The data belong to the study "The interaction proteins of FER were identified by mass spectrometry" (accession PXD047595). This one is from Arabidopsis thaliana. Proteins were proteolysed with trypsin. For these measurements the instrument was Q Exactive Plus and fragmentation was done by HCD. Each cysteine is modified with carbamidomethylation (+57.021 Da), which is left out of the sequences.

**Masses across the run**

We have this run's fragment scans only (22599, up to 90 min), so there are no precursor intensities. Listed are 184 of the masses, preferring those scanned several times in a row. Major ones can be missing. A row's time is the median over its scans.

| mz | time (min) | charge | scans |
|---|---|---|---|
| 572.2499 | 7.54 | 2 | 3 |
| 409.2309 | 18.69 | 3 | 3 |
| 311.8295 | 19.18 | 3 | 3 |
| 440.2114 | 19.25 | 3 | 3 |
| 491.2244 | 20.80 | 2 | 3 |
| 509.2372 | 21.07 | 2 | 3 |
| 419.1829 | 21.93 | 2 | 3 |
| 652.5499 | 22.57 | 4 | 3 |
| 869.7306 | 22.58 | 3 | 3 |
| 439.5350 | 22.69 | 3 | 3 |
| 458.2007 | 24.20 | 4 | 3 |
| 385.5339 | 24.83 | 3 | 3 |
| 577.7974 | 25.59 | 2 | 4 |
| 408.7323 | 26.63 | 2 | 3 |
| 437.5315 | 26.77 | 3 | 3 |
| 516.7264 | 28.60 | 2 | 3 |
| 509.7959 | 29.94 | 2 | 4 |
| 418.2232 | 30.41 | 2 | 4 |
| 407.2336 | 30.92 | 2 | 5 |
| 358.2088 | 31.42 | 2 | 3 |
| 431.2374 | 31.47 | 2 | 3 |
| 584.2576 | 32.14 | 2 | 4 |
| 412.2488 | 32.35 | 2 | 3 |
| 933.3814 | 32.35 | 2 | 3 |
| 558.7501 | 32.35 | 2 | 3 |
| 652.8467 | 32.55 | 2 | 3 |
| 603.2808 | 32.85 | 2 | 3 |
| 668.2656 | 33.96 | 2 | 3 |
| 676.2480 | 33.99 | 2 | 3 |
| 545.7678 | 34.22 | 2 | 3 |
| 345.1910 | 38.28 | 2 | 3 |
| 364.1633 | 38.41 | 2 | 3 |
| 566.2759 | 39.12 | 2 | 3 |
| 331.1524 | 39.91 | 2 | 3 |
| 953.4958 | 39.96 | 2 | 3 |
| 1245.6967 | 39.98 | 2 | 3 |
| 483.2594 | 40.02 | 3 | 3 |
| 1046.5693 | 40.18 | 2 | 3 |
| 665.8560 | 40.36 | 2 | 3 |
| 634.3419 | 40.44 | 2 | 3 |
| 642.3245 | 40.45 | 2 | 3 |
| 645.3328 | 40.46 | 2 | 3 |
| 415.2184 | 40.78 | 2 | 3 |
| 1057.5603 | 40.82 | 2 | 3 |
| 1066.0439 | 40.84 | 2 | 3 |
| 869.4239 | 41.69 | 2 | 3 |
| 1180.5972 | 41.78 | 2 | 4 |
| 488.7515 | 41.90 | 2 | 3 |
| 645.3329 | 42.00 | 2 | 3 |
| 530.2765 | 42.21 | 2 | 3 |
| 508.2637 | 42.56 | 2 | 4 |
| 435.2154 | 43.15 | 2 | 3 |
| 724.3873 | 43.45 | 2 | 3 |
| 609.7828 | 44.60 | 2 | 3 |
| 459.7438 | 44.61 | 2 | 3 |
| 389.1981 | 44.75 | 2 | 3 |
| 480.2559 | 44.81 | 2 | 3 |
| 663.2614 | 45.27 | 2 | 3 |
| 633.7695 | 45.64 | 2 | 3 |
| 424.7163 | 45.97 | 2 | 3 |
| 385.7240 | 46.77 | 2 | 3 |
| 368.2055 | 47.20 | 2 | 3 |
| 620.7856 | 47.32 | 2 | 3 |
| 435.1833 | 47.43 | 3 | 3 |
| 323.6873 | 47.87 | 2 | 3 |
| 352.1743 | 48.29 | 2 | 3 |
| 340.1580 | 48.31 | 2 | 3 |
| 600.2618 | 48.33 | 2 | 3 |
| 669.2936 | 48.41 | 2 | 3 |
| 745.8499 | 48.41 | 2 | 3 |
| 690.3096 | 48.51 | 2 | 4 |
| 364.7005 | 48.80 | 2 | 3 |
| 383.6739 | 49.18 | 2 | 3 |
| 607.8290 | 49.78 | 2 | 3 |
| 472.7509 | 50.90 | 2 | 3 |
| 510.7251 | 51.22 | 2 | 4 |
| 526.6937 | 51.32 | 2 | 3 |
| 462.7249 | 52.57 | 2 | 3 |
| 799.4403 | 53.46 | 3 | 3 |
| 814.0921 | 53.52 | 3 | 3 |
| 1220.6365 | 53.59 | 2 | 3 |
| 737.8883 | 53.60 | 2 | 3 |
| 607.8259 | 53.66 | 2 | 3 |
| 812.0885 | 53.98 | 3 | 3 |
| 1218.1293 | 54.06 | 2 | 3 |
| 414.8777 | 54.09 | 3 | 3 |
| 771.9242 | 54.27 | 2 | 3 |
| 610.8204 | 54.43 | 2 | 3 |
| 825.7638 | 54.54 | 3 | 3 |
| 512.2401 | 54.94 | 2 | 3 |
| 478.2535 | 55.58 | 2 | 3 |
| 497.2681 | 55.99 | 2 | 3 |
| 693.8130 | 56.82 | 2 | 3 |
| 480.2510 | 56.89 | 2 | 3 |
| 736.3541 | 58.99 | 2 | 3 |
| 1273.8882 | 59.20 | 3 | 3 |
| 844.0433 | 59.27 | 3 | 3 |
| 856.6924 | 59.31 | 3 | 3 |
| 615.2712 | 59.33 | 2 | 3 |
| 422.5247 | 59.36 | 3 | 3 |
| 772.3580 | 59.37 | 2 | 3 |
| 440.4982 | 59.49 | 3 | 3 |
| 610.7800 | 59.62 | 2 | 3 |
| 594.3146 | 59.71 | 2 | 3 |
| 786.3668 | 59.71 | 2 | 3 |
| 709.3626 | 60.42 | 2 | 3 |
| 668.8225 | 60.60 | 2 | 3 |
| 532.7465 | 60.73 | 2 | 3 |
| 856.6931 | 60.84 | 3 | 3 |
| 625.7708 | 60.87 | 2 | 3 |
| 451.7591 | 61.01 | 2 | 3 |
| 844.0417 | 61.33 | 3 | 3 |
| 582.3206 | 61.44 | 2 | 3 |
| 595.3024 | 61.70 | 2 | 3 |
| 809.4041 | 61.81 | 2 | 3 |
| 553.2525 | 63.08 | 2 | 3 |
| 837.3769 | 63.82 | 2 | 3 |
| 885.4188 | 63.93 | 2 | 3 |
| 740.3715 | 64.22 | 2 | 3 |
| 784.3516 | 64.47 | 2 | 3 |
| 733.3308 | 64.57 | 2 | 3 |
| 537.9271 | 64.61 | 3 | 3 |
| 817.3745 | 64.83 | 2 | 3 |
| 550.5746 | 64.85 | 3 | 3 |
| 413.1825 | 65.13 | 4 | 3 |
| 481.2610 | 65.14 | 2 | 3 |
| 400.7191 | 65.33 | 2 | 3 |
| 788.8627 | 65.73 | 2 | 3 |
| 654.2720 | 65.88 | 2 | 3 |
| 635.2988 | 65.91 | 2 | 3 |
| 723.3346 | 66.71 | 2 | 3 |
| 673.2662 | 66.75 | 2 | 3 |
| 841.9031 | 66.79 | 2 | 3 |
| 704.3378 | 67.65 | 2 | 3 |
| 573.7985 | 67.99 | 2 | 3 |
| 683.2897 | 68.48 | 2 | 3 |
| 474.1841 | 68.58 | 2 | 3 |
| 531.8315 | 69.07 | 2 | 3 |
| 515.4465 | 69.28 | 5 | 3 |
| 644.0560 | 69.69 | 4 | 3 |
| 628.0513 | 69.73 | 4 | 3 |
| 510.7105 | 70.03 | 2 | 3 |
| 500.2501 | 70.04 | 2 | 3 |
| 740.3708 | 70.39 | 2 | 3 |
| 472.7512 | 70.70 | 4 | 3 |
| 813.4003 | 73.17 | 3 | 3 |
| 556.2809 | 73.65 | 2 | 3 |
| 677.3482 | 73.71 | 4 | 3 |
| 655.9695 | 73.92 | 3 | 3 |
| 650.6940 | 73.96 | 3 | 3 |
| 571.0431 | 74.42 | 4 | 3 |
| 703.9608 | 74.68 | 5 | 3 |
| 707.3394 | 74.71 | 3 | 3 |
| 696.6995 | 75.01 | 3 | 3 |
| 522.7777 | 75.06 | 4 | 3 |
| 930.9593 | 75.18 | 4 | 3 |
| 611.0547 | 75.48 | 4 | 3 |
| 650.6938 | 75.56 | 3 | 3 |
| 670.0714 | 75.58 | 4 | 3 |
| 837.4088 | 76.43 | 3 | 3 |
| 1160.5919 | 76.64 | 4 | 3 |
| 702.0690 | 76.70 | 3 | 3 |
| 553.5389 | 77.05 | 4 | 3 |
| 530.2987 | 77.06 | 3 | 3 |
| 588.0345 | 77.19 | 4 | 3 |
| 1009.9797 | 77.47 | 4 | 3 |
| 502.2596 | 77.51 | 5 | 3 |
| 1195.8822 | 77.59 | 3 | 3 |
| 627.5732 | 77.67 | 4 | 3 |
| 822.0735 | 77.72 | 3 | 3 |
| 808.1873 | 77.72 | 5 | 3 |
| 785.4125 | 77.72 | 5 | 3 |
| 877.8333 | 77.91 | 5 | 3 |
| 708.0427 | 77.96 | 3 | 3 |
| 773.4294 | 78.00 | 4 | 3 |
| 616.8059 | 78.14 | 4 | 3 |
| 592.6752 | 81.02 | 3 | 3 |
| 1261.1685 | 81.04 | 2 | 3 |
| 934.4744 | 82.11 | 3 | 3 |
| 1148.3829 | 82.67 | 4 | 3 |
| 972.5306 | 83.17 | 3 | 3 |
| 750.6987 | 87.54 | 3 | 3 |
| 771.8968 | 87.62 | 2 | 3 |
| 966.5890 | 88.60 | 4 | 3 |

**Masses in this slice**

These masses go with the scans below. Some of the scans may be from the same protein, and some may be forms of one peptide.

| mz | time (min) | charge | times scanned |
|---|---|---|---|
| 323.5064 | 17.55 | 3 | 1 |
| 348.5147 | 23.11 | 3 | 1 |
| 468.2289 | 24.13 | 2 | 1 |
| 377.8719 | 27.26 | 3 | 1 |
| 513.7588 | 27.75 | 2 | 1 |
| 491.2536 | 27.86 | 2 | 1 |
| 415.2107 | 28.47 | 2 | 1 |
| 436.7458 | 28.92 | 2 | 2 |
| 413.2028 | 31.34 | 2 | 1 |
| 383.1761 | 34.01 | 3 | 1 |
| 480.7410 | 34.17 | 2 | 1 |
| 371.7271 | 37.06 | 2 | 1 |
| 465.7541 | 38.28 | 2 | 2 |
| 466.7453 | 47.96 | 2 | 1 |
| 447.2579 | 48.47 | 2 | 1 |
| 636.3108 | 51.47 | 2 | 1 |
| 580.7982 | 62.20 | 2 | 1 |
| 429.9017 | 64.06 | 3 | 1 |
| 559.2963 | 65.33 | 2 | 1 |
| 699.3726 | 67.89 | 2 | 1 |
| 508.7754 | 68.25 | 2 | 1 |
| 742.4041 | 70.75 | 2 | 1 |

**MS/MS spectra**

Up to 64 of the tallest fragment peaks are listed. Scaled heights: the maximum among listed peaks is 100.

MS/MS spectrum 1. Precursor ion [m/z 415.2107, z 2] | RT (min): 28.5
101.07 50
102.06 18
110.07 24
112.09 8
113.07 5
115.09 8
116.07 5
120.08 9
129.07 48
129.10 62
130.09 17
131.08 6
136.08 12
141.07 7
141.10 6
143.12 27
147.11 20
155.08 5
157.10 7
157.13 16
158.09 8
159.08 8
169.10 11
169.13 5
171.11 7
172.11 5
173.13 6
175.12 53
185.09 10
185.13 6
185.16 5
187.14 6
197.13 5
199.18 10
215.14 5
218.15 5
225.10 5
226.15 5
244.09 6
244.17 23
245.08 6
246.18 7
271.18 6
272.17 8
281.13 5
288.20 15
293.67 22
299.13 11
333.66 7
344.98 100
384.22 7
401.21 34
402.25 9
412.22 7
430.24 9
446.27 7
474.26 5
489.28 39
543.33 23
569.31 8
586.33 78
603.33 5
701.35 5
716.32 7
Fragment ions:
175.12 → y1
288.20 → y2
489.28 → y4
586.33 → y5
293.67 → y5++
701.35 → y6
129.07 → b2
244.09 → b3
158.09 → y1-NH3
271.18 → y2-NH3
569.31 → y5-NH3
101.07 → a2
281.13 → internal PSN-H2O
299.13 → internal PSN
412.22 → internal PSNI
112.09 → imm(R-NH3)
Best candidate: GADPSNIR
Estimated confidence: very strong
Other possibilities: none
From: Chaperone protein ClpC1, chloroplastic (CLPC1, Q9FI56) (or a close relative)

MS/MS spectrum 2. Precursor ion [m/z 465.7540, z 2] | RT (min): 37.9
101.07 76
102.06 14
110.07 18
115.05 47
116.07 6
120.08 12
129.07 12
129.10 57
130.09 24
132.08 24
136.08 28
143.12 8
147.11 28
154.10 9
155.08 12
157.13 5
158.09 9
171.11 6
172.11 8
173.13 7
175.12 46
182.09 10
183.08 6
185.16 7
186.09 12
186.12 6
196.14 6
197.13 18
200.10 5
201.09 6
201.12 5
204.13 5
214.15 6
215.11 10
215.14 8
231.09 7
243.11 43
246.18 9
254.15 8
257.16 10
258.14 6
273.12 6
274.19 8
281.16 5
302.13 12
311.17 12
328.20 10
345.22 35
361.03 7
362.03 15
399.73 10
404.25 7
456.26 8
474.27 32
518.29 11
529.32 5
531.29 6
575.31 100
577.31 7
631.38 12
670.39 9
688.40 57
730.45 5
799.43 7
Fragment ions:
175.12 → y1
274.19 → y2
345.22 → y3
474.27 → y4
575.31 → y5
688.40 → y6
115.05 → b2
243.11 → b3
158.09 → y1-NH3
257.16 → y2-NH3
328.20 → y3-NH3
456.26 → y4-H2O
670.39 → y6-H2O
799.43 → y7-NH3
399.73 → y7-H2O++
215.11 → a3
143.12 → internal AV-CO
171.11 → internal AV
183.08 → internal EA-H2O
186.09 → internal GQ
197.13 → internal LT-H2O
201.09 → internal EA
215.14 → internal LT
302.13 → internal TEA
101.07 → imm(Q)
102.06 → imm(E)
Best candidate: GGQLTEAVR
Estimated confidence: very strong
Other possibilities: none
From: Chaperone protein ClpC1, chloroplastic (CLPC1, Q9FI56) (or a close relative)

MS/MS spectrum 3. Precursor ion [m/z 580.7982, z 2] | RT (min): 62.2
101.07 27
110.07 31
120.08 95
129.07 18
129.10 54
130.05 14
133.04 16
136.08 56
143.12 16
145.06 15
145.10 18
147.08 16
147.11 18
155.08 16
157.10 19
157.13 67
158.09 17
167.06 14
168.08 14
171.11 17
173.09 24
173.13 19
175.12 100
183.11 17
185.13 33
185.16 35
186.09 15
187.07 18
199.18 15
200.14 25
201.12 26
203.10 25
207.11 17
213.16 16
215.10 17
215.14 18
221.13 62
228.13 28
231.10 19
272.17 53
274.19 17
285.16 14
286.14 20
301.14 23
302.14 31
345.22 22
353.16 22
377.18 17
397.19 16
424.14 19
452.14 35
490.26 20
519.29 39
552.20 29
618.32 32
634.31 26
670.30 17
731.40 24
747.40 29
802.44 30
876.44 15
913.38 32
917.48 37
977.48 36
Fragment ions:
175.12 → y1
377.18 → y3
490.26 → y4
618.32 → y5
731.40 → y6
802.44 → y7
917.48 → y8
145.06 → b2
158.09 → y1-NH3
101.07 → imm(Q)
Best candidate: SGVDALQISDR
Estimated confidence: very strong
Other possibilities: none
From: ABC transporter F family member 1 (ABCF1, Q9FJH6)

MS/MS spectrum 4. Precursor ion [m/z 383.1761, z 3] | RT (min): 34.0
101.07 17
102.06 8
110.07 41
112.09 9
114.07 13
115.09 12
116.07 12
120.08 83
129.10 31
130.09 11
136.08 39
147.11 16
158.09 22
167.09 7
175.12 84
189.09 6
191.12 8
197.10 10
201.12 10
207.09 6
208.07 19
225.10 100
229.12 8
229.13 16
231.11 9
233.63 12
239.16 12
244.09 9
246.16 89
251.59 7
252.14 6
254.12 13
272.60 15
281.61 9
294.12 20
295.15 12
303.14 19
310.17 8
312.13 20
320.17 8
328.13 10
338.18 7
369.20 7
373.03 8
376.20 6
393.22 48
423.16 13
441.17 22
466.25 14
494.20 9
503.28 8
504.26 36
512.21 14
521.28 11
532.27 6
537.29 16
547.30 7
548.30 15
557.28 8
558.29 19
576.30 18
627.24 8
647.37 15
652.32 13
Fragment ions:
175.12 → y1
246.16 → y2
393.22 → y3
521.28 → y4
225.10 → b2
312.13 → b3
441.17 → b4
512.21 → b5
627.24 → b6
158.09 → y1-NH3
229.13 → y2-NH3
376.20 → y3-NH3
504.26 → y4-NH3
207.09 → b2-H2O
294.12 → b3-H2O
423.16 → b4-H2O
494.20 → b5-H2O
197.10 → a2
244.09 → internal DQ
101.07 → imm(Q)
102.06 → imm(E)
110.07 → imm(H)
112.09 → imm(R-NH3)
120.08 → imm(F)
Best candidate: SHSEADQFAR
Estimated confidence: very strong
Other possibilities: none
From: Protein TIC110, chloroplastic (TIC110, Q8LPR9)

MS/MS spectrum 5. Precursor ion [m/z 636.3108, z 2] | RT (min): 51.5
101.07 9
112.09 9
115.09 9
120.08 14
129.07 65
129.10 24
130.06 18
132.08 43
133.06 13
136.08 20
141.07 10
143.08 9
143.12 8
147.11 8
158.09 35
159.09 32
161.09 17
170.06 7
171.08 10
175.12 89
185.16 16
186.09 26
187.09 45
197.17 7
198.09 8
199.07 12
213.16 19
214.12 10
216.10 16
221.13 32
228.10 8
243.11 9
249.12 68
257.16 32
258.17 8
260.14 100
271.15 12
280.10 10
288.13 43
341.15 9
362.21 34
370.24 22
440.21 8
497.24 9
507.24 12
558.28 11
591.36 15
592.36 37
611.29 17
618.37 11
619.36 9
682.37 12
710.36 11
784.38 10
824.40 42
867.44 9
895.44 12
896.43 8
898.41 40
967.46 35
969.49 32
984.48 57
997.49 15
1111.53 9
Fragment ions:
161.09 → y2
984.48 → y10
288.13 → b2
558.28 → b5
784.38 → b7
898.41 → b8
997.49 → b9
1111.53 → b10
143.08 → y2-H2O
967.46 → y10-NH3
260.14 → a2
969.49 → a9
271.15 → internal GGR
341.15 → internal PEN
440.21 → internal PENV
112.09 → imm(R-NH3)
159.09 → imm(W)
Best candidate: TWGGRPENVNAA
Estimated confidence: very strong
Other possibilities: none
From: Fructose-bisphosphate aldolase 2, chloroplastic (FBA2, Q944G9)

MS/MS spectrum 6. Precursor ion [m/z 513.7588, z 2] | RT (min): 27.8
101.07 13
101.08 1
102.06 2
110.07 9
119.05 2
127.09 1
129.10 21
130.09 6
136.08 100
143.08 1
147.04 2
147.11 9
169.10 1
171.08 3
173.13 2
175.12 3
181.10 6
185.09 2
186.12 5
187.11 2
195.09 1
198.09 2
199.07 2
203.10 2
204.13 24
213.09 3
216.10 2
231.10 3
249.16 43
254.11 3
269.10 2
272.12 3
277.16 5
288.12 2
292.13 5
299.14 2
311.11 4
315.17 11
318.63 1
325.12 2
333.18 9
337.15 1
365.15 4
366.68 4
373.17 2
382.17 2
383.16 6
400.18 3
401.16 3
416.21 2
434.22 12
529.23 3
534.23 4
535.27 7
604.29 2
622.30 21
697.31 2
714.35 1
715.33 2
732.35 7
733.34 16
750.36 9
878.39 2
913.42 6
Fragment ions:
147.11 → y1
204.13 → y2
333.18 → y3
434.22 → y4
535.27 → y5
622.30 → y6
750.36 → y7
913.42 → y8
277.16 → b2
129.10 → y1-H2O
130.09 → y1-NH3
186.12 → y2-H2O
187.11 → y2-NH3
315.17 → y3-H2O
416.21 → y4-H2O
604.29 → y6-H2O
732.35 → y7-H2O
733.34 → y7-NH3
366.68 → y7-H2O++
249.16 → a2
185.09 → internal TT-H2O
198.09 → internal QS-H2O
203.10 → internal TT
213.09 → internal TE-H2O
216.10 → internal QS
231.10 → internal TE
288.12 → internal TEG
292.13 → internal YQ
101.07 → imm(Q)
102.06 → imm(E)
136.08 → imm(Y)
Best candidate: LYQSTTEGK
Estimated confidence: very strong
Other possibilities: none
From: Fructose-bisphosphate aldolase 2, chloroplastic (FBA2, Q944G9)

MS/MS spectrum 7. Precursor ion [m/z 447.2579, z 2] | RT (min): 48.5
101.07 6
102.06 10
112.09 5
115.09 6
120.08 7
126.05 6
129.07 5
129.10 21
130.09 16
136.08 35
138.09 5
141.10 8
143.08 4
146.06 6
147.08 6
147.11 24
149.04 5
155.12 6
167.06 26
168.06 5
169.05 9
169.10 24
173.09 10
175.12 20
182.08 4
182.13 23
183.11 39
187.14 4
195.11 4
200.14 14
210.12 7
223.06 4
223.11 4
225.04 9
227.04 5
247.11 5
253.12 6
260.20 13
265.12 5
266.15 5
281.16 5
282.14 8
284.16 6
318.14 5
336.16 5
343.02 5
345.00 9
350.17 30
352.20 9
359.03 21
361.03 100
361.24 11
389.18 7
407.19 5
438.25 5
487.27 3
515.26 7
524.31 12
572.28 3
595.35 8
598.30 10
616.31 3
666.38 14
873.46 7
Fragment ions:
147.11 → y1
260.20 → y2
361.24 → y3
524.31 → y4
595.35 → y5
666.38 → y6
129.10 → y1-H2O
130.09 → y1-NH3
210.12 → b2-H2O
281.16 → b3-H2O
282.14 → b3-NH3
352.20 → b4-H2O
515.26 → b5-H2O
616.31 → b6-H2O
101.07 → a1
200.14 → a2
438.25 → p-H2O++
318.14 → internal AYT-H2O
336.16 → internal AYT
407.19 → internal AAYT
136.08 → imm(Y)
Best candidate: QVAAYTLK
Estimated confidence: very strong
Other possibilities: none
From: Fructose-bisphosphate aldolase 2, chloroplastic (FBA2, Q944G9)

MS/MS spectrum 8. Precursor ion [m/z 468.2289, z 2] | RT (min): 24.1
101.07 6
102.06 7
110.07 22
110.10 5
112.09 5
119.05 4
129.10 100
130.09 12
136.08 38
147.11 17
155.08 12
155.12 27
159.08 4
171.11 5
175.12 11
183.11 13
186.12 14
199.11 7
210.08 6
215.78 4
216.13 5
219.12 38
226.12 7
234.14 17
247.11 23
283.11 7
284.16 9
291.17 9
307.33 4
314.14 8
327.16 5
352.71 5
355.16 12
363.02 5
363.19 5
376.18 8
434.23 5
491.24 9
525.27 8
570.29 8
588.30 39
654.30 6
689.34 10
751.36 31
Fragment ions:
147.11 → y1
234.14 → y2
363.19 → y3
434.23 → y4
491.24 → y5
588.30 → y6
689.34 → y7
247.11 → b2
129.10 → y1-H2O
130.09 → y1-NH3
216.13 → y2-H2O
570.29 → y6-H2O
183.11 → b2-CH4SO
284.16 → b3-CH4SO
219.12 → a2
226.12 → internal PGA
327.16 → internal TPGA
355.16 → internal PGAE
102.06 → imm(E)
Best candidate: M[Oxidation]VTPGAESK
Estimated confidence: very strong
Other possibilities: none
From: Fructose-bisphosphate aldolase 2, chloroplastic (FBA2, Q944G9)

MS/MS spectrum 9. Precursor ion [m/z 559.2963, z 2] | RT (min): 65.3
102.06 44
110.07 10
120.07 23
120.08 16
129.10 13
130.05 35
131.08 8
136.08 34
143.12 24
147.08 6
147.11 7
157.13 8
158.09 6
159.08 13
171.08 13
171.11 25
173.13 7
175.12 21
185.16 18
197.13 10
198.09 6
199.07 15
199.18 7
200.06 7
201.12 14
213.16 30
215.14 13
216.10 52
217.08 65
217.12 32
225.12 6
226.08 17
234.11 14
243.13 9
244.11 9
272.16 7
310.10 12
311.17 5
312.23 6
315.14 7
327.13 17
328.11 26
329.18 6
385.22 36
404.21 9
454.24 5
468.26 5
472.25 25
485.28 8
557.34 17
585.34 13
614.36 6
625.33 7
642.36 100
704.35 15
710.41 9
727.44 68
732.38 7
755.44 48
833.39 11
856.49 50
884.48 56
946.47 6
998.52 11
Fragment ions:
120.07 → y1
234.11 → y2
385.22 → b3
472.25 → b4
585.34 → b5
642.36 → b6
755.44 → b7
884.48 → b8
998.52 → b9
102.06 → y1-H2O
216.10 → y2-H2O
217.08 → y2-NH3
454.24 → b4-H2O
625.33 → b6-NH3
557.34 → a5
614.36 → a6
727.44 → a7
856.49 → a8
143.12 → internal IG-CO
171.11 → internal IG
173.13 → internal SI-CO
201.12 → internal SI
215.14 → internal LE-CO
225.12 → internal LE-H2O
243.13 → internal LE
Best candidate: RLDSIGLENT
Estimated confidence: very strong
Other possibilities: none
From: Fructose-bisphosphate aldolase 2, chloroplastic (FBA2, Q944G9)

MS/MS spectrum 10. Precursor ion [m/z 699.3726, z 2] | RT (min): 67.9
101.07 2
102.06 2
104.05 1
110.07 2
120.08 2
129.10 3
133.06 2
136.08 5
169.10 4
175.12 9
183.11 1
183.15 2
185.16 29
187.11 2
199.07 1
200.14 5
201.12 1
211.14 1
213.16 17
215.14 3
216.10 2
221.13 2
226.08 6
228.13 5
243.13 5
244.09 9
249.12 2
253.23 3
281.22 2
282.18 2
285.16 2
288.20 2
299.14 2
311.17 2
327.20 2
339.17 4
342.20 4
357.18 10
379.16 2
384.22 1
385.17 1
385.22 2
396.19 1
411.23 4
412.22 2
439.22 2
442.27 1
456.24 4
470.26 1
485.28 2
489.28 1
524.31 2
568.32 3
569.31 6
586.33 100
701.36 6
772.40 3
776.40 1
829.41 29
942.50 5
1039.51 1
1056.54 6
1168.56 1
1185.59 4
Against scan 1, the neutral mass is about 568.32 Da heavier. Shared peaks include scan 1's y1, y2, y4, y5 and y6.
Fragment ions:
175.12 → y1
288.20 → y2
489.28 → y4
586.33 → y5
701.36 → y6
772.40 → y7
829.41 → y8
942.50 → y9
1056.54 → y10
1185.59 → y11
213.16 → b2
342.20 → b3
456.24 → b4
385.22 → y3-NH3
568.32 → y5-H2O
569.31 → y5-NH3
1168.56 → y11-NH3
439.22 → b4-NH3
185.16 → a2
200.14 → internal NL-CO
215.14 → internal LE-CO
216.10 → internal EN-CO
226.08 → internal EN-H2O
228.13 → internal NL
243.13 → internal LE
244.09 → internal EN
285.16 → internal NLG
299.14 → internal PSN
339.17 → internal LEN-H2O
357.18 → internal LEN
412.22 → internal PSNI
470.26 → internal LENL
102.06 → imm(E)
Best candidate: VLENLGADPSNIR
Estimated confidence: very strong
Other possibilities: none
From: Chaperone protein ClpC1, chloroplastic (CLPC1, Q9FI56) (or a close relative)

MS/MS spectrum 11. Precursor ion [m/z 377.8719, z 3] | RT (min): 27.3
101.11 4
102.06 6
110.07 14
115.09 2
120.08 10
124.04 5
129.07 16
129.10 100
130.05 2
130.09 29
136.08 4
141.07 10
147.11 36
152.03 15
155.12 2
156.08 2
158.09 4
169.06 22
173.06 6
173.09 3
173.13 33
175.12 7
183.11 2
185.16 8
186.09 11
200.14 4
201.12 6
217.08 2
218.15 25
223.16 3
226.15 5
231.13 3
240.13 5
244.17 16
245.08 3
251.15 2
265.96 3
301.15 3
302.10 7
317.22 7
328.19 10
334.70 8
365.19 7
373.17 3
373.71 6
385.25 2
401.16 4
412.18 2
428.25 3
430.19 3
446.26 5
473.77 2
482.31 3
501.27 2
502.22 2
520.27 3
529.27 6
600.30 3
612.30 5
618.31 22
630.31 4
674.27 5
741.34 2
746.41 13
Fragment ions:
147.11 → y1
218.15 → y2
317.22 → y3
446.26 → y4
618.31 → y6
746.41 → y7
373.71 → y7++
473.77 → y9++
186.09 → b2
129.10 → y1-H2O
130.09 → y1-NH3
200.14 → y2-H2O
201.12 → y2-NH3
428.25 → y4-H2O
600.30 → y6-H2O
365.19 → y7-NH3++
169.06 → b2-NH3
158.09 → a2
301.15 → internal KGD
302.10 → internal GDE
401.16 → internal GDEV
430.19 → internal KGDE
101.11 → imm(K)
102.06 → imm(E)
Best candidate: GQSLKGDEVAK
Estimated confidence: very strong
Other possibilities: none
From: Protein TIC110, chloroplastic (TIC110, Q8LPR9)

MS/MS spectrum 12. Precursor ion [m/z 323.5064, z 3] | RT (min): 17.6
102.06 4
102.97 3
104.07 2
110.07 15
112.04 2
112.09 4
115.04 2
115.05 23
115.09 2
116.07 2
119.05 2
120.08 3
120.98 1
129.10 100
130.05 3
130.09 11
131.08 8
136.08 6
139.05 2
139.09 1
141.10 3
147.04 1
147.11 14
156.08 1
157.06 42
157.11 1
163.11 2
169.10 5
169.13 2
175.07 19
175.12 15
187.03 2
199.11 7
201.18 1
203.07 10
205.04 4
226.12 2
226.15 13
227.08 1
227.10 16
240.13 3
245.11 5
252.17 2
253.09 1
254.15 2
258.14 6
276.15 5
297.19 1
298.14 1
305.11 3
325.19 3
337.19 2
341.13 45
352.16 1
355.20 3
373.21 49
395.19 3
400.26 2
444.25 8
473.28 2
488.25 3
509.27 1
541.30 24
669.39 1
Fragment ions:
147.11 → y1
276.15 → y2
373.21 → y3
444.25 → y4
541.30 → y5
669.39 → y6
203.07 → b2
129.10 → y1-H2O
130.09 → y1-NH3
258.14 → y2-H2O
355.20 → y3-H2O
175.07 → a2
298.14 → internal APE
395.19 → internal PAPE
102.06 → imm(E)
Best candidate: SDPKPAPEK
Estimated confidence: very strong
Other possibilities: none
From: Protein TIC110, chloroplastic (TIC110, Q8LPR9)

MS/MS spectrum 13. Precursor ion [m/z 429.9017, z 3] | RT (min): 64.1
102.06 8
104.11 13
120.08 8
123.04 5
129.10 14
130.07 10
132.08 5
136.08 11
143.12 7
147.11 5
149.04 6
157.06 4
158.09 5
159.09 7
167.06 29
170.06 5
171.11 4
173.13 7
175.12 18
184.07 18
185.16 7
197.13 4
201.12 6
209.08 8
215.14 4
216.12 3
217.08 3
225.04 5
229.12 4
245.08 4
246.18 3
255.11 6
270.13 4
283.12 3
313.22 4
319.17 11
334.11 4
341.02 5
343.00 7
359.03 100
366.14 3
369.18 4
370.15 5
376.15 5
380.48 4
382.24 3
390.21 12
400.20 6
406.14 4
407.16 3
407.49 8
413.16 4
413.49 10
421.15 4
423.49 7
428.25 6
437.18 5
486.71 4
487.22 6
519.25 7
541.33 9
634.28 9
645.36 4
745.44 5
Fragment ions:
175.12 → y1
319.17 → y3
390.21 → y4
519.25 → y5
634.28 → y6
313.22 → b3
428.25 → b4
541.33 → b5
158.09 → y1-NH3
102.06 → imm(E)
Best candidate: KAIDLIDEAGSR
Estimated confidence: very strong
Other possibilities: none
From: Chaperone protein ClpC1, chloroplastic (CLPC1, Q9FI56) (or a close relative)

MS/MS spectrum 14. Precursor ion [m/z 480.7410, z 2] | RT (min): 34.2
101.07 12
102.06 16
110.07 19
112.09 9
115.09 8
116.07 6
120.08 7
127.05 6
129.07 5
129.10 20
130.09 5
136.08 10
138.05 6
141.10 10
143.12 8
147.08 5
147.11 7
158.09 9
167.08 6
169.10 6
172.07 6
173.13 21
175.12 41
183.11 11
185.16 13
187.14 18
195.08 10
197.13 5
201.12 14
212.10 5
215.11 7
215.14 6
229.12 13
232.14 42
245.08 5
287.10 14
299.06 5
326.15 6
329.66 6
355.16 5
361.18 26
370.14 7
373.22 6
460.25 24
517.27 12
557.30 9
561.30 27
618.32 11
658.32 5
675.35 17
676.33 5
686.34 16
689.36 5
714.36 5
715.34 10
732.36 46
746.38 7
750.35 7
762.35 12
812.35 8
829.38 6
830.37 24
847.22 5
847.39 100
Fragment ions:
175.12 → y1
232.14 → y2
361.18 → y3
460.25 → y4
561.30 → y5
675.35 → y6
732.36 → y7
847.39 → y8
229.12 → b2
158.09 → y1-NH3
215.11 → y2-NH3
658.32 → y6-NH3
329.66 → y6-NH3++
714.36 → y7-H2O
715.34 → y7-NH3
829.38 → y8-H2O
830.37 → y8-NH3
201.12 → a2
172.07 → internal GN
287.10 → internal N[Deamidated]GN
102.06 → imm(E)
112.09 → imm(R-NH3)
Best candidate: LN[Deamidated]GNTVEGR
Estimated confidence: very strong
Other possibilities: none
From: Clustered mitochondria protein homolog (AT9943_LOCUS13402, A0A7G2EQQ3)

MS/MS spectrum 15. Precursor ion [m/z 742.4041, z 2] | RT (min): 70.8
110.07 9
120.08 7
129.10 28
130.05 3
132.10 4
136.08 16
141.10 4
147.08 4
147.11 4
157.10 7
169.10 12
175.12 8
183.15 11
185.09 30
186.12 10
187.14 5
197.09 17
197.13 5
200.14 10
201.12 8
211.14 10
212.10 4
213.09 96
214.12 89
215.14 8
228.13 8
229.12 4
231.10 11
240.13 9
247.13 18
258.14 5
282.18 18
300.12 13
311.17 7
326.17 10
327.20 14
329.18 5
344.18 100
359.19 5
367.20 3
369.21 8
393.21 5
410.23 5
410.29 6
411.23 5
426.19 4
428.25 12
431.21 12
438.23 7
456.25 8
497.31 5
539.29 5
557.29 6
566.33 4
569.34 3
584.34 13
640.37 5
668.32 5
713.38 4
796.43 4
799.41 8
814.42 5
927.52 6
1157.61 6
Fragment ions:
132.10 → y1
247.13 → y2
344.18 → y3
431.21 → y4
799.41 → y8
927.52 → y9
1157.61 → y11
214.12 → b2
327.20 → b3
428.25 → b4
557.29 → b5
229.12 → y2-H2O
326.17 → y3-H2O
197.09 → b2-NH3
411.23 → b4-NH3
186.12 → a2
157.10 → internal SP-CO
183.15 → internal PI-CO
185.09 → internal SP
187.14 → internal IT-CO
197.13 → internal IT-H2O
200.14 → internal NI-CO
211.14 → internal PI
213.09 → internal PD
215.14 → internal IT
228.13 → internal NI
231.10 → internal TE
240.13 → internal EK-H2O
258.14 → internal EK
282.18 → internal PIA
300.12 → internal SPD
311.17 → internal NIT-H2O
329.18 → internal NIT
359.19 → internal TEK
369.21 → internal PIAS
456.25 → internal TEKP
Best candidate: VNITEKPIASSPDL
Estimated confidence: very strong
Other possibilities: none
From: Clustered mitochondria protein homolog (AT9943_LOCUS13402, A0A7G2EQQ3)

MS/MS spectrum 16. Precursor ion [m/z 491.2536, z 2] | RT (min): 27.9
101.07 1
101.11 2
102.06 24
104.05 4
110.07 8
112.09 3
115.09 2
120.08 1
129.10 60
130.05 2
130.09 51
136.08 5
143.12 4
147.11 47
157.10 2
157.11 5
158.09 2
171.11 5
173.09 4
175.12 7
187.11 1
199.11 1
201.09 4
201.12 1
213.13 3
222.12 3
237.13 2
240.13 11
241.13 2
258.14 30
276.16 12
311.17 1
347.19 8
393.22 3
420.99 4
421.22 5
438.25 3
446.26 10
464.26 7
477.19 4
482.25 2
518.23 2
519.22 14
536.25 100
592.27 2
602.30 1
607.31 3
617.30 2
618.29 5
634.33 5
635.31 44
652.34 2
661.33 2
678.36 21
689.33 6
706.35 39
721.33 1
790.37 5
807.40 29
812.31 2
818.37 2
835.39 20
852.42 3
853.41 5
Fragment ions:
147.11 → y1
276.16 → y2
347.19 → y3
446.26 → y4
421.22 → b3
536.25 → b4
635.31 → b5
706.35 → b6
835.39 → b7
129.10 → y1-H2O
130.09 → y1-NH3
258.14 → y2-H2O
518.23 → b4-H2O
519.22 → b4-NH3
617.30 → b5-H2O
618.29 → b5-NH3
689.33 → b6-NH3
818.37 → b7-NH3
393.22 → a3
678.36 → a6
807.40 → a7
482.25 → p-H2O++
143.12 → internal VA-CO
171.11 → internal VA
173.09 → internal AE-CO
201.09 → internal AE
101.11 → imm(K)
102.06 → imm(E)
112.09 → imm(R-NH3)
136.08 → imm(Y)
Best candidate: RTYDVAEK
Estimated confidence: very strong
Other possibilities: none
From: Fructose-bisphosphate aldolase 2, chloroplastic (FBA2, Q944G9) (or a close relative)

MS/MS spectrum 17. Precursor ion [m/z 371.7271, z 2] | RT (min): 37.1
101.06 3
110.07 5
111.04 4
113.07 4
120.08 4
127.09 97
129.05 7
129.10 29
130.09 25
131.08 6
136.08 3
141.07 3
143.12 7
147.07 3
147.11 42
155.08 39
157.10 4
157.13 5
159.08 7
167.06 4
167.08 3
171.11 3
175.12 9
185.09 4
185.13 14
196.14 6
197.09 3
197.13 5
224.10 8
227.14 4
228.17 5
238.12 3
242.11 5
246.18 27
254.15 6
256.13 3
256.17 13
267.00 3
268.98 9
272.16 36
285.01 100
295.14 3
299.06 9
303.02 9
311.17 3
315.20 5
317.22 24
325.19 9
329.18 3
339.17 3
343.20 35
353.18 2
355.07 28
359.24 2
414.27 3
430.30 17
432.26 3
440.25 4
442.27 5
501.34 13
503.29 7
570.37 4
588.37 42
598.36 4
Fragment ions:
147.11 → y1
246.18 → y2
317.22 → y3
430.30 → y4
501.34 → y5
588.37 → y6
155.08 → b2
242.11 → b3
129.10 → y1-H2O
130.09 → y1-NH3
228.17 → y2-H2O
570.37 → y6-H2O
224.10 → b3-H2O
295.14 → b4-H2O
127.09 → a2
131.08 → internal SA-CO
141.07 → internal SA-H2O
143.12 → internal AV-CO
157.10 → internal PS-CO
157.13 → internal AL-CO
159.08 → internal SA
167.08 → internal PS-H2O
171.11 → internal AV
185.09 → internal PS
185.13 → internal AL
238.12 → internal PSA-H2O
254.15 → internal SAL-H2O
256.13 → internal PSA
256.17 → internal ALA
272.16 → internal SAL
343.20 → internal SALA
440.25 → internal PSALA
Best candidate: GPSALAVK
Estimated confidence: very strong
Other possibilities: none
From: Fructose-bisphosphate aldolase 2, chloroplastic (FBA2, Q944G9) (or a close relative)

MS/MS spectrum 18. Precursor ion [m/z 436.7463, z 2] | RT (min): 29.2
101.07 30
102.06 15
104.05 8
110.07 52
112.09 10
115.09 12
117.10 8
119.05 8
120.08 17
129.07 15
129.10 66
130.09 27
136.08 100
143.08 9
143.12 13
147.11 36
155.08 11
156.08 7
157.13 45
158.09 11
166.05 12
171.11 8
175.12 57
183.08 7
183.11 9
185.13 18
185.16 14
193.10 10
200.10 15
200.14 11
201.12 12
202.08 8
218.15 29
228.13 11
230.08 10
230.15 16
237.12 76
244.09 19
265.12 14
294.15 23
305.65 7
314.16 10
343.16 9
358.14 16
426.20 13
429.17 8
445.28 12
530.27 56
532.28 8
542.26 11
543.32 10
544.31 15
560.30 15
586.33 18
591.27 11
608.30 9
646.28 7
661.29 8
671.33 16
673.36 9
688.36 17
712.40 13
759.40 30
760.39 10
Fragment ions:
147.11 → y1
218.15 → y2
445.28 → y4
560.30 → y5
688.36 → y6
759.40 → y7
185.13 → b2
542.26 → b5
129.10 → y1-H2O
130.09 → y1-NH3
200.14 → y2-H2O
201.12 → y2-NH3
671.33 → y6-NH3
157.13 → a2
343.16 → internal DNI
358.14 → internal QDN
429.17 → internal AQDN
101.07 → imm(Q)
Best candidate: IAQDNIAK
Estimated confidence: very strong
Other possibilities: none
From: Pre-mRNA-processing factor 39-1 (PRP39-1, Q93ZR3)

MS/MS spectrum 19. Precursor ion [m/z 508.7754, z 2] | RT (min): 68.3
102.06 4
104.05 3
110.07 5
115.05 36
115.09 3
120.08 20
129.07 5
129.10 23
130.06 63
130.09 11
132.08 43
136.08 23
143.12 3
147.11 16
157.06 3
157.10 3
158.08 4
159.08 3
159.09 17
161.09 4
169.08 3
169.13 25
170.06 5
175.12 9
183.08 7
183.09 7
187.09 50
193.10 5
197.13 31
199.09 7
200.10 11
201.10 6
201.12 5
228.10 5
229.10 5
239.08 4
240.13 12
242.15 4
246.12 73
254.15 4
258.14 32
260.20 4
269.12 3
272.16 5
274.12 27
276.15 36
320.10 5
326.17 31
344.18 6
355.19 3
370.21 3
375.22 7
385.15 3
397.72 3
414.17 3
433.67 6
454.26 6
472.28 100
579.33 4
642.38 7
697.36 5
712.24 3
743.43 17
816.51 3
Fragment ions:
147.11 → y1
276.15 → y2
375.22 → y3
472.28 → y4
642.38 → y6
743.43 → y7
274.12 → b2
129.10 → y1-H2O
130.09 → y1-NH3
258.14 → y2-H2O
454.26 → y4-H2O
246.12 → a2
254.15 → internal TGI-H2O
272.16 → internal TGI
326.17 → internal PVE
102.06 → imm(E)
159.09 → imm(W)
Best candidate: SWTGIPVEK
Estimated confidence: very strong
Other possibilities: none
From: Chaperone protein ClpC1, chloroplastic (CLPC1, Q9FI56)

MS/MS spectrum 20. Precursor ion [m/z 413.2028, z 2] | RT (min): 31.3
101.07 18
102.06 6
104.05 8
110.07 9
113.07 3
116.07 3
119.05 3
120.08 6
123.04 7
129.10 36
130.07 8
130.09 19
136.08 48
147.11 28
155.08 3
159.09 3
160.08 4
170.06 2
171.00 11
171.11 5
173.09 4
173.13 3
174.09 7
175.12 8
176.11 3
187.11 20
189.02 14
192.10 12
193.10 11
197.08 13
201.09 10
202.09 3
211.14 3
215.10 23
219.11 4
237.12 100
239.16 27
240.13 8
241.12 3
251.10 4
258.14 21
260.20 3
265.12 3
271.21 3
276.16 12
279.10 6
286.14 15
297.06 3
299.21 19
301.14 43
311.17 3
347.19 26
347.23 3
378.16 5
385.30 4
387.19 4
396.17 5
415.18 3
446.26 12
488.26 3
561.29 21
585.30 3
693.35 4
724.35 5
Against scan 16, this peptide measures about 156.10 Da lighter. The peaks in common include that scan's y1, y2, y3 and y4. Shifted by that mass: that scan's b3 to 265.12 (b2 here).
Fragment ions:
147.11 → y1
276.16 → y2
347.19 → y3
446.26 → y4
561.29 → y5
724.35 → y6
265.12 → b2
129.10 → y1-H2O
130.09 → y1-NH3
258.14 → y2-H2O
237.12 → a2
286.14 → internal DVA
378.16 → internal YDV
415.18 → internal DVAE
102.06 → imm(E)
136.08 → imm(Y)
Best candidate: TYDVAEK
Estimated confidence: very strong
Other possibilities: none
From: Fructose-bisphosphate aldolase 2, chloroplastic (FBA2, Q944G9) (or a close relative)

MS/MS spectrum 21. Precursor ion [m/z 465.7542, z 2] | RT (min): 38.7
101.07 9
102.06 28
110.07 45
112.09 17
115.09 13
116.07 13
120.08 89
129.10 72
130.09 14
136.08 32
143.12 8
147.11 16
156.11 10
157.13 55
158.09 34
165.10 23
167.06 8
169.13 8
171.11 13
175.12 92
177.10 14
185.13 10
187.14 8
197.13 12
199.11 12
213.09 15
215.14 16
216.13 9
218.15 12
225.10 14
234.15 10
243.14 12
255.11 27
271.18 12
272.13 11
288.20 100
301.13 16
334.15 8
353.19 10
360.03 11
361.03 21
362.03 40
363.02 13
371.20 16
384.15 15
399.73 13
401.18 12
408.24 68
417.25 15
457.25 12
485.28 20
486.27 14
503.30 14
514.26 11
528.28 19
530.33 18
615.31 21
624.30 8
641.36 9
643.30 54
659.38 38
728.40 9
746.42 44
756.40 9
Fragment ions:
175.12 → y1
288.20 → y2
417.25 → y3
530.33 → y4
659.38 → y5
408.24 → y6++
272.13 → b2
401.18 → b3
514.26 → b4
643.30 → b5
756.40 → b6
158.09 → y1-NH3
271.18 → y2-NH3
641.36 → y5-H2O
399.73 → y6-NH3++
255.11 → b2-NH3
384.15 → b3-NH3
486.27 → a4
615.31 → a5
728.40 → a6
457.25 → p-NH3++
528.28 → internal REIE
102.06 → imm(E)
112.09 → imm(R-NH3)
Best candidate: DREIELR
Estimated confidence: strong
Other possibilities: none
From: Chaperone protein ClpC1, chloroplastic (CLPC1, Q9FI56)

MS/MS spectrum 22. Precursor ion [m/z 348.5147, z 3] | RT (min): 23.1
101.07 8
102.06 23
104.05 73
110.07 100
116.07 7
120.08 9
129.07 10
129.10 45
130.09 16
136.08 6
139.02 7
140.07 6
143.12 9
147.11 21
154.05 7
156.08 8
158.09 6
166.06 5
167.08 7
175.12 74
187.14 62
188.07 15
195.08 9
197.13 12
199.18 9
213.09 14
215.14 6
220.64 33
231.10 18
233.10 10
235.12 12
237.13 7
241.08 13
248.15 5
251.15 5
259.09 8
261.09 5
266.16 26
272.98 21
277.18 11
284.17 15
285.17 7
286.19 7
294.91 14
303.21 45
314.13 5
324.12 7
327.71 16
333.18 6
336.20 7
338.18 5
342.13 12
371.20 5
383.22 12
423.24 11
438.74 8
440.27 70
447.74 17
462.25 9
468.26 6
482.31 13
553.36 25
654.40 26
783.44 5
Fragment ions:
175.12 → y1
303.21 → y2
440.27 → y3
220.64 → y3++
553.36 → y4
277.18 → y4++
654.40 → y5
327.71 → y5++
783.44 → y6
261.09 → b2
158.09 → y1-NH3
286.19 → y2-NH3
423.24 → y3-NH3
383.22 → y6-H2O++
447.74 → y7-H2O++
233.10 → a2
187.14 → internal TL-CO
197.13 → internal TL-H2O
213.09 → internal ET-H2O
215.14 → internal TL
231.10 → internal ET
241.08 → internal EE-H2O
251.15 → internal LH
259.09 → internal EE
266.16 → internal HK
102.06 → imm(E)
104.05 → imm(M)
110.07 → imm(H)
Best candidate: MEETLHKR
Estimated confidence: very strong
Other possibilities: none
From: Chaperone protein ClpC1, chloroplastic (CLPC1, Q9FI56)

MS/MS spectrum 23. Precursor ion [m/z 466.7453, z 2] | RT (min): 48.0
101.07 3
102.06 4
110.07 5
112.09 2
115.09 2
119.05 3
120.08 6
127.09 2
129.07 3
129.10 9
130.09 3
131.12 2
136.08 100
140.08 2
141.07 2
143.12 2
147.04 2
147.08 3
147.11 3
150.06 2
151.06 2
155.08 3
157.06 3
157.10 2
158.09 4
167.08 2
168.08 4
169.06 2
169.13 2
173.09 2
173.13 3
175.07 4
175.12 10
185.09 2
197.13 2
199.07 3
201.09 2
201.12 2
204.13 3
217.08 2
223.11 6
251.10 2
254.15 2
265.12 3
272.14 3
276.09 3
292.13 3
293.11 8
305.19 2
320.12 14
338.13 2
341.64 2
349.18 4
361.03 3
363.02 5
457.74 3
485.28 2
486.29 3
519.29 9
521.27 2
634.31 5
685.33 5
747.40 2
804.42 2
Fragment ions:
175.12 → y1
349.18 → y3
519.29 → y5
634.31 → y6
747.40 → y7
804.42 → y8
168.08 → b2-H2O
169.06 → b2-NH3
101.07 → a1
158.09 → a2
457.74 → p-H2O++
112.09 → imm(R-NH3)
Best candidate: QGLDGLSSR
Estimated confidence: very strong
Other possibilities: none
From: Fructose-bisphosphate aldolase 2, chloroplastic (FBA2, Q944G9)

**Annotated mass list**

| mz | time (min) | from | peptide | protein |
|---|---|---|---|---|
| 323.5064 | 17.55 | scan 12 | SDPKPAPEK | TIC110 |
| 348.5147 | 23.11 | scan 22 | MEETLHKR | CLPC1 |
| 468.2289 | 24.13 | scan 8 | M[Oxidation]VTPGAESK | FBA2 |
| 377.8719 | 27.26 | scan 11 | GQSLKGDEVAK | TIC110 |
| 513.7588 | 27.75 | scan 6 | LYQSTTEGK | FBA2 |
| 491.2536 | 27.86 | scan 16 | RTYDVAEK | FBA2 (or a close relative) |
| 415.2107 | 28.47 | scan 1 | GADPSNIR | CLPC1 (or a close relative) |
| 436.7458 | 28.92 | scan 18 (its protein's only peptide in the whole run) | IAQDNIAK | PRP39-1 (rests on one peptide) |
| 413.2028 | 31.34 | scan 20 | TYDVAEK | FBA2 (or a close relative) |
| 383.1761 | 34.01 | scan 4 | SHSEADQFAR | TIC110 |
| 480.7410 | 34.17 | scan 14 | LN[Deamidated]GNTVEGR | Clustered mitochondria protein homolog (A0A7G2EQQ3) |
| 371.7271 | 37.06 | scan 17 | GPSALAVK | FBA2 (or a close relative) |
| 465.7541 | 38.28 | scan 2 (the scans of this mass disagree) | GGQLTEAVR | CLPC1 (or a close relative) |
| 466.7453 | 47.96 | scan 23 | QGLDGLSSR | FBA2 |
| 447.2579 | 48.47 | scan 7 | QVAAYTLK | FBA2 |
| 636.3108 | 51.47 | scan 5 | TWGGRPENVNAA | FBA2 |
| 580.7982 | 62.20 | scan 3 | SGVDALQISDR | ABCF1 |
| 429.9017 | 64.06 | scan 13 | KAIDLIDEAGSR | CLPC1 (or a close relative) |
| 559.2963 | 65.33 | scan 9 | RLDSIGLENT | FBA2 |
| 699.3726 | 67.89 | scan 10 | VLENLGADPSNIR | CLPC1 (or a close relative) |
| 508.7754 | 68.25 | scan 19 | SWTGIPVEK | CLPC1 |
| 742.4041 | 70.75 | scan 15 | VNITEKPIASSPDL | Clustered mitochondria protein homolog (A0A7G2EQQ3) |

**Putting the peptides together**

- Scans 1, 2, 10, 13, 19, 21 and 22: 7 peptides of Chaperone protein ClpC1, chloroplastic (CLPC1, Q9FI56). These scans cover residues 216-228, 484-495, 538-544, 582-590, 602-609 and 699-707 of its 929 residues. 4 of the peptides could also come from a close relative.
- Scans 4, 11 and 12: 3 peptides of Protein TIC110, chloroplastic (TIC110, Q8LPR9). These scans cover residues 205-215, 393-402 and 971-979 of its 1016 residues.
- Scans 5, 6, 7, 8, 9, 16, 17, 20 and 23: 9 peptides of Fructose-bisphosphate aldolase 2, chloroplastic (FBA2, Q944G9). These scans cover residues 82-91, 122-130, 164-172, 195-202, 238-245, 270-278, 285-292 and 348-359 of its 398 residues. 3 of the peptides could also come from a close relative.
- Scans 14 and 15: 2 peptides of Clustered mitochondria protein homolog (AT9943_LOCUS13402, A0A7G2EQQ3). These scans cover residues 1518-1526 and 1530-1543 of its 1634 residues.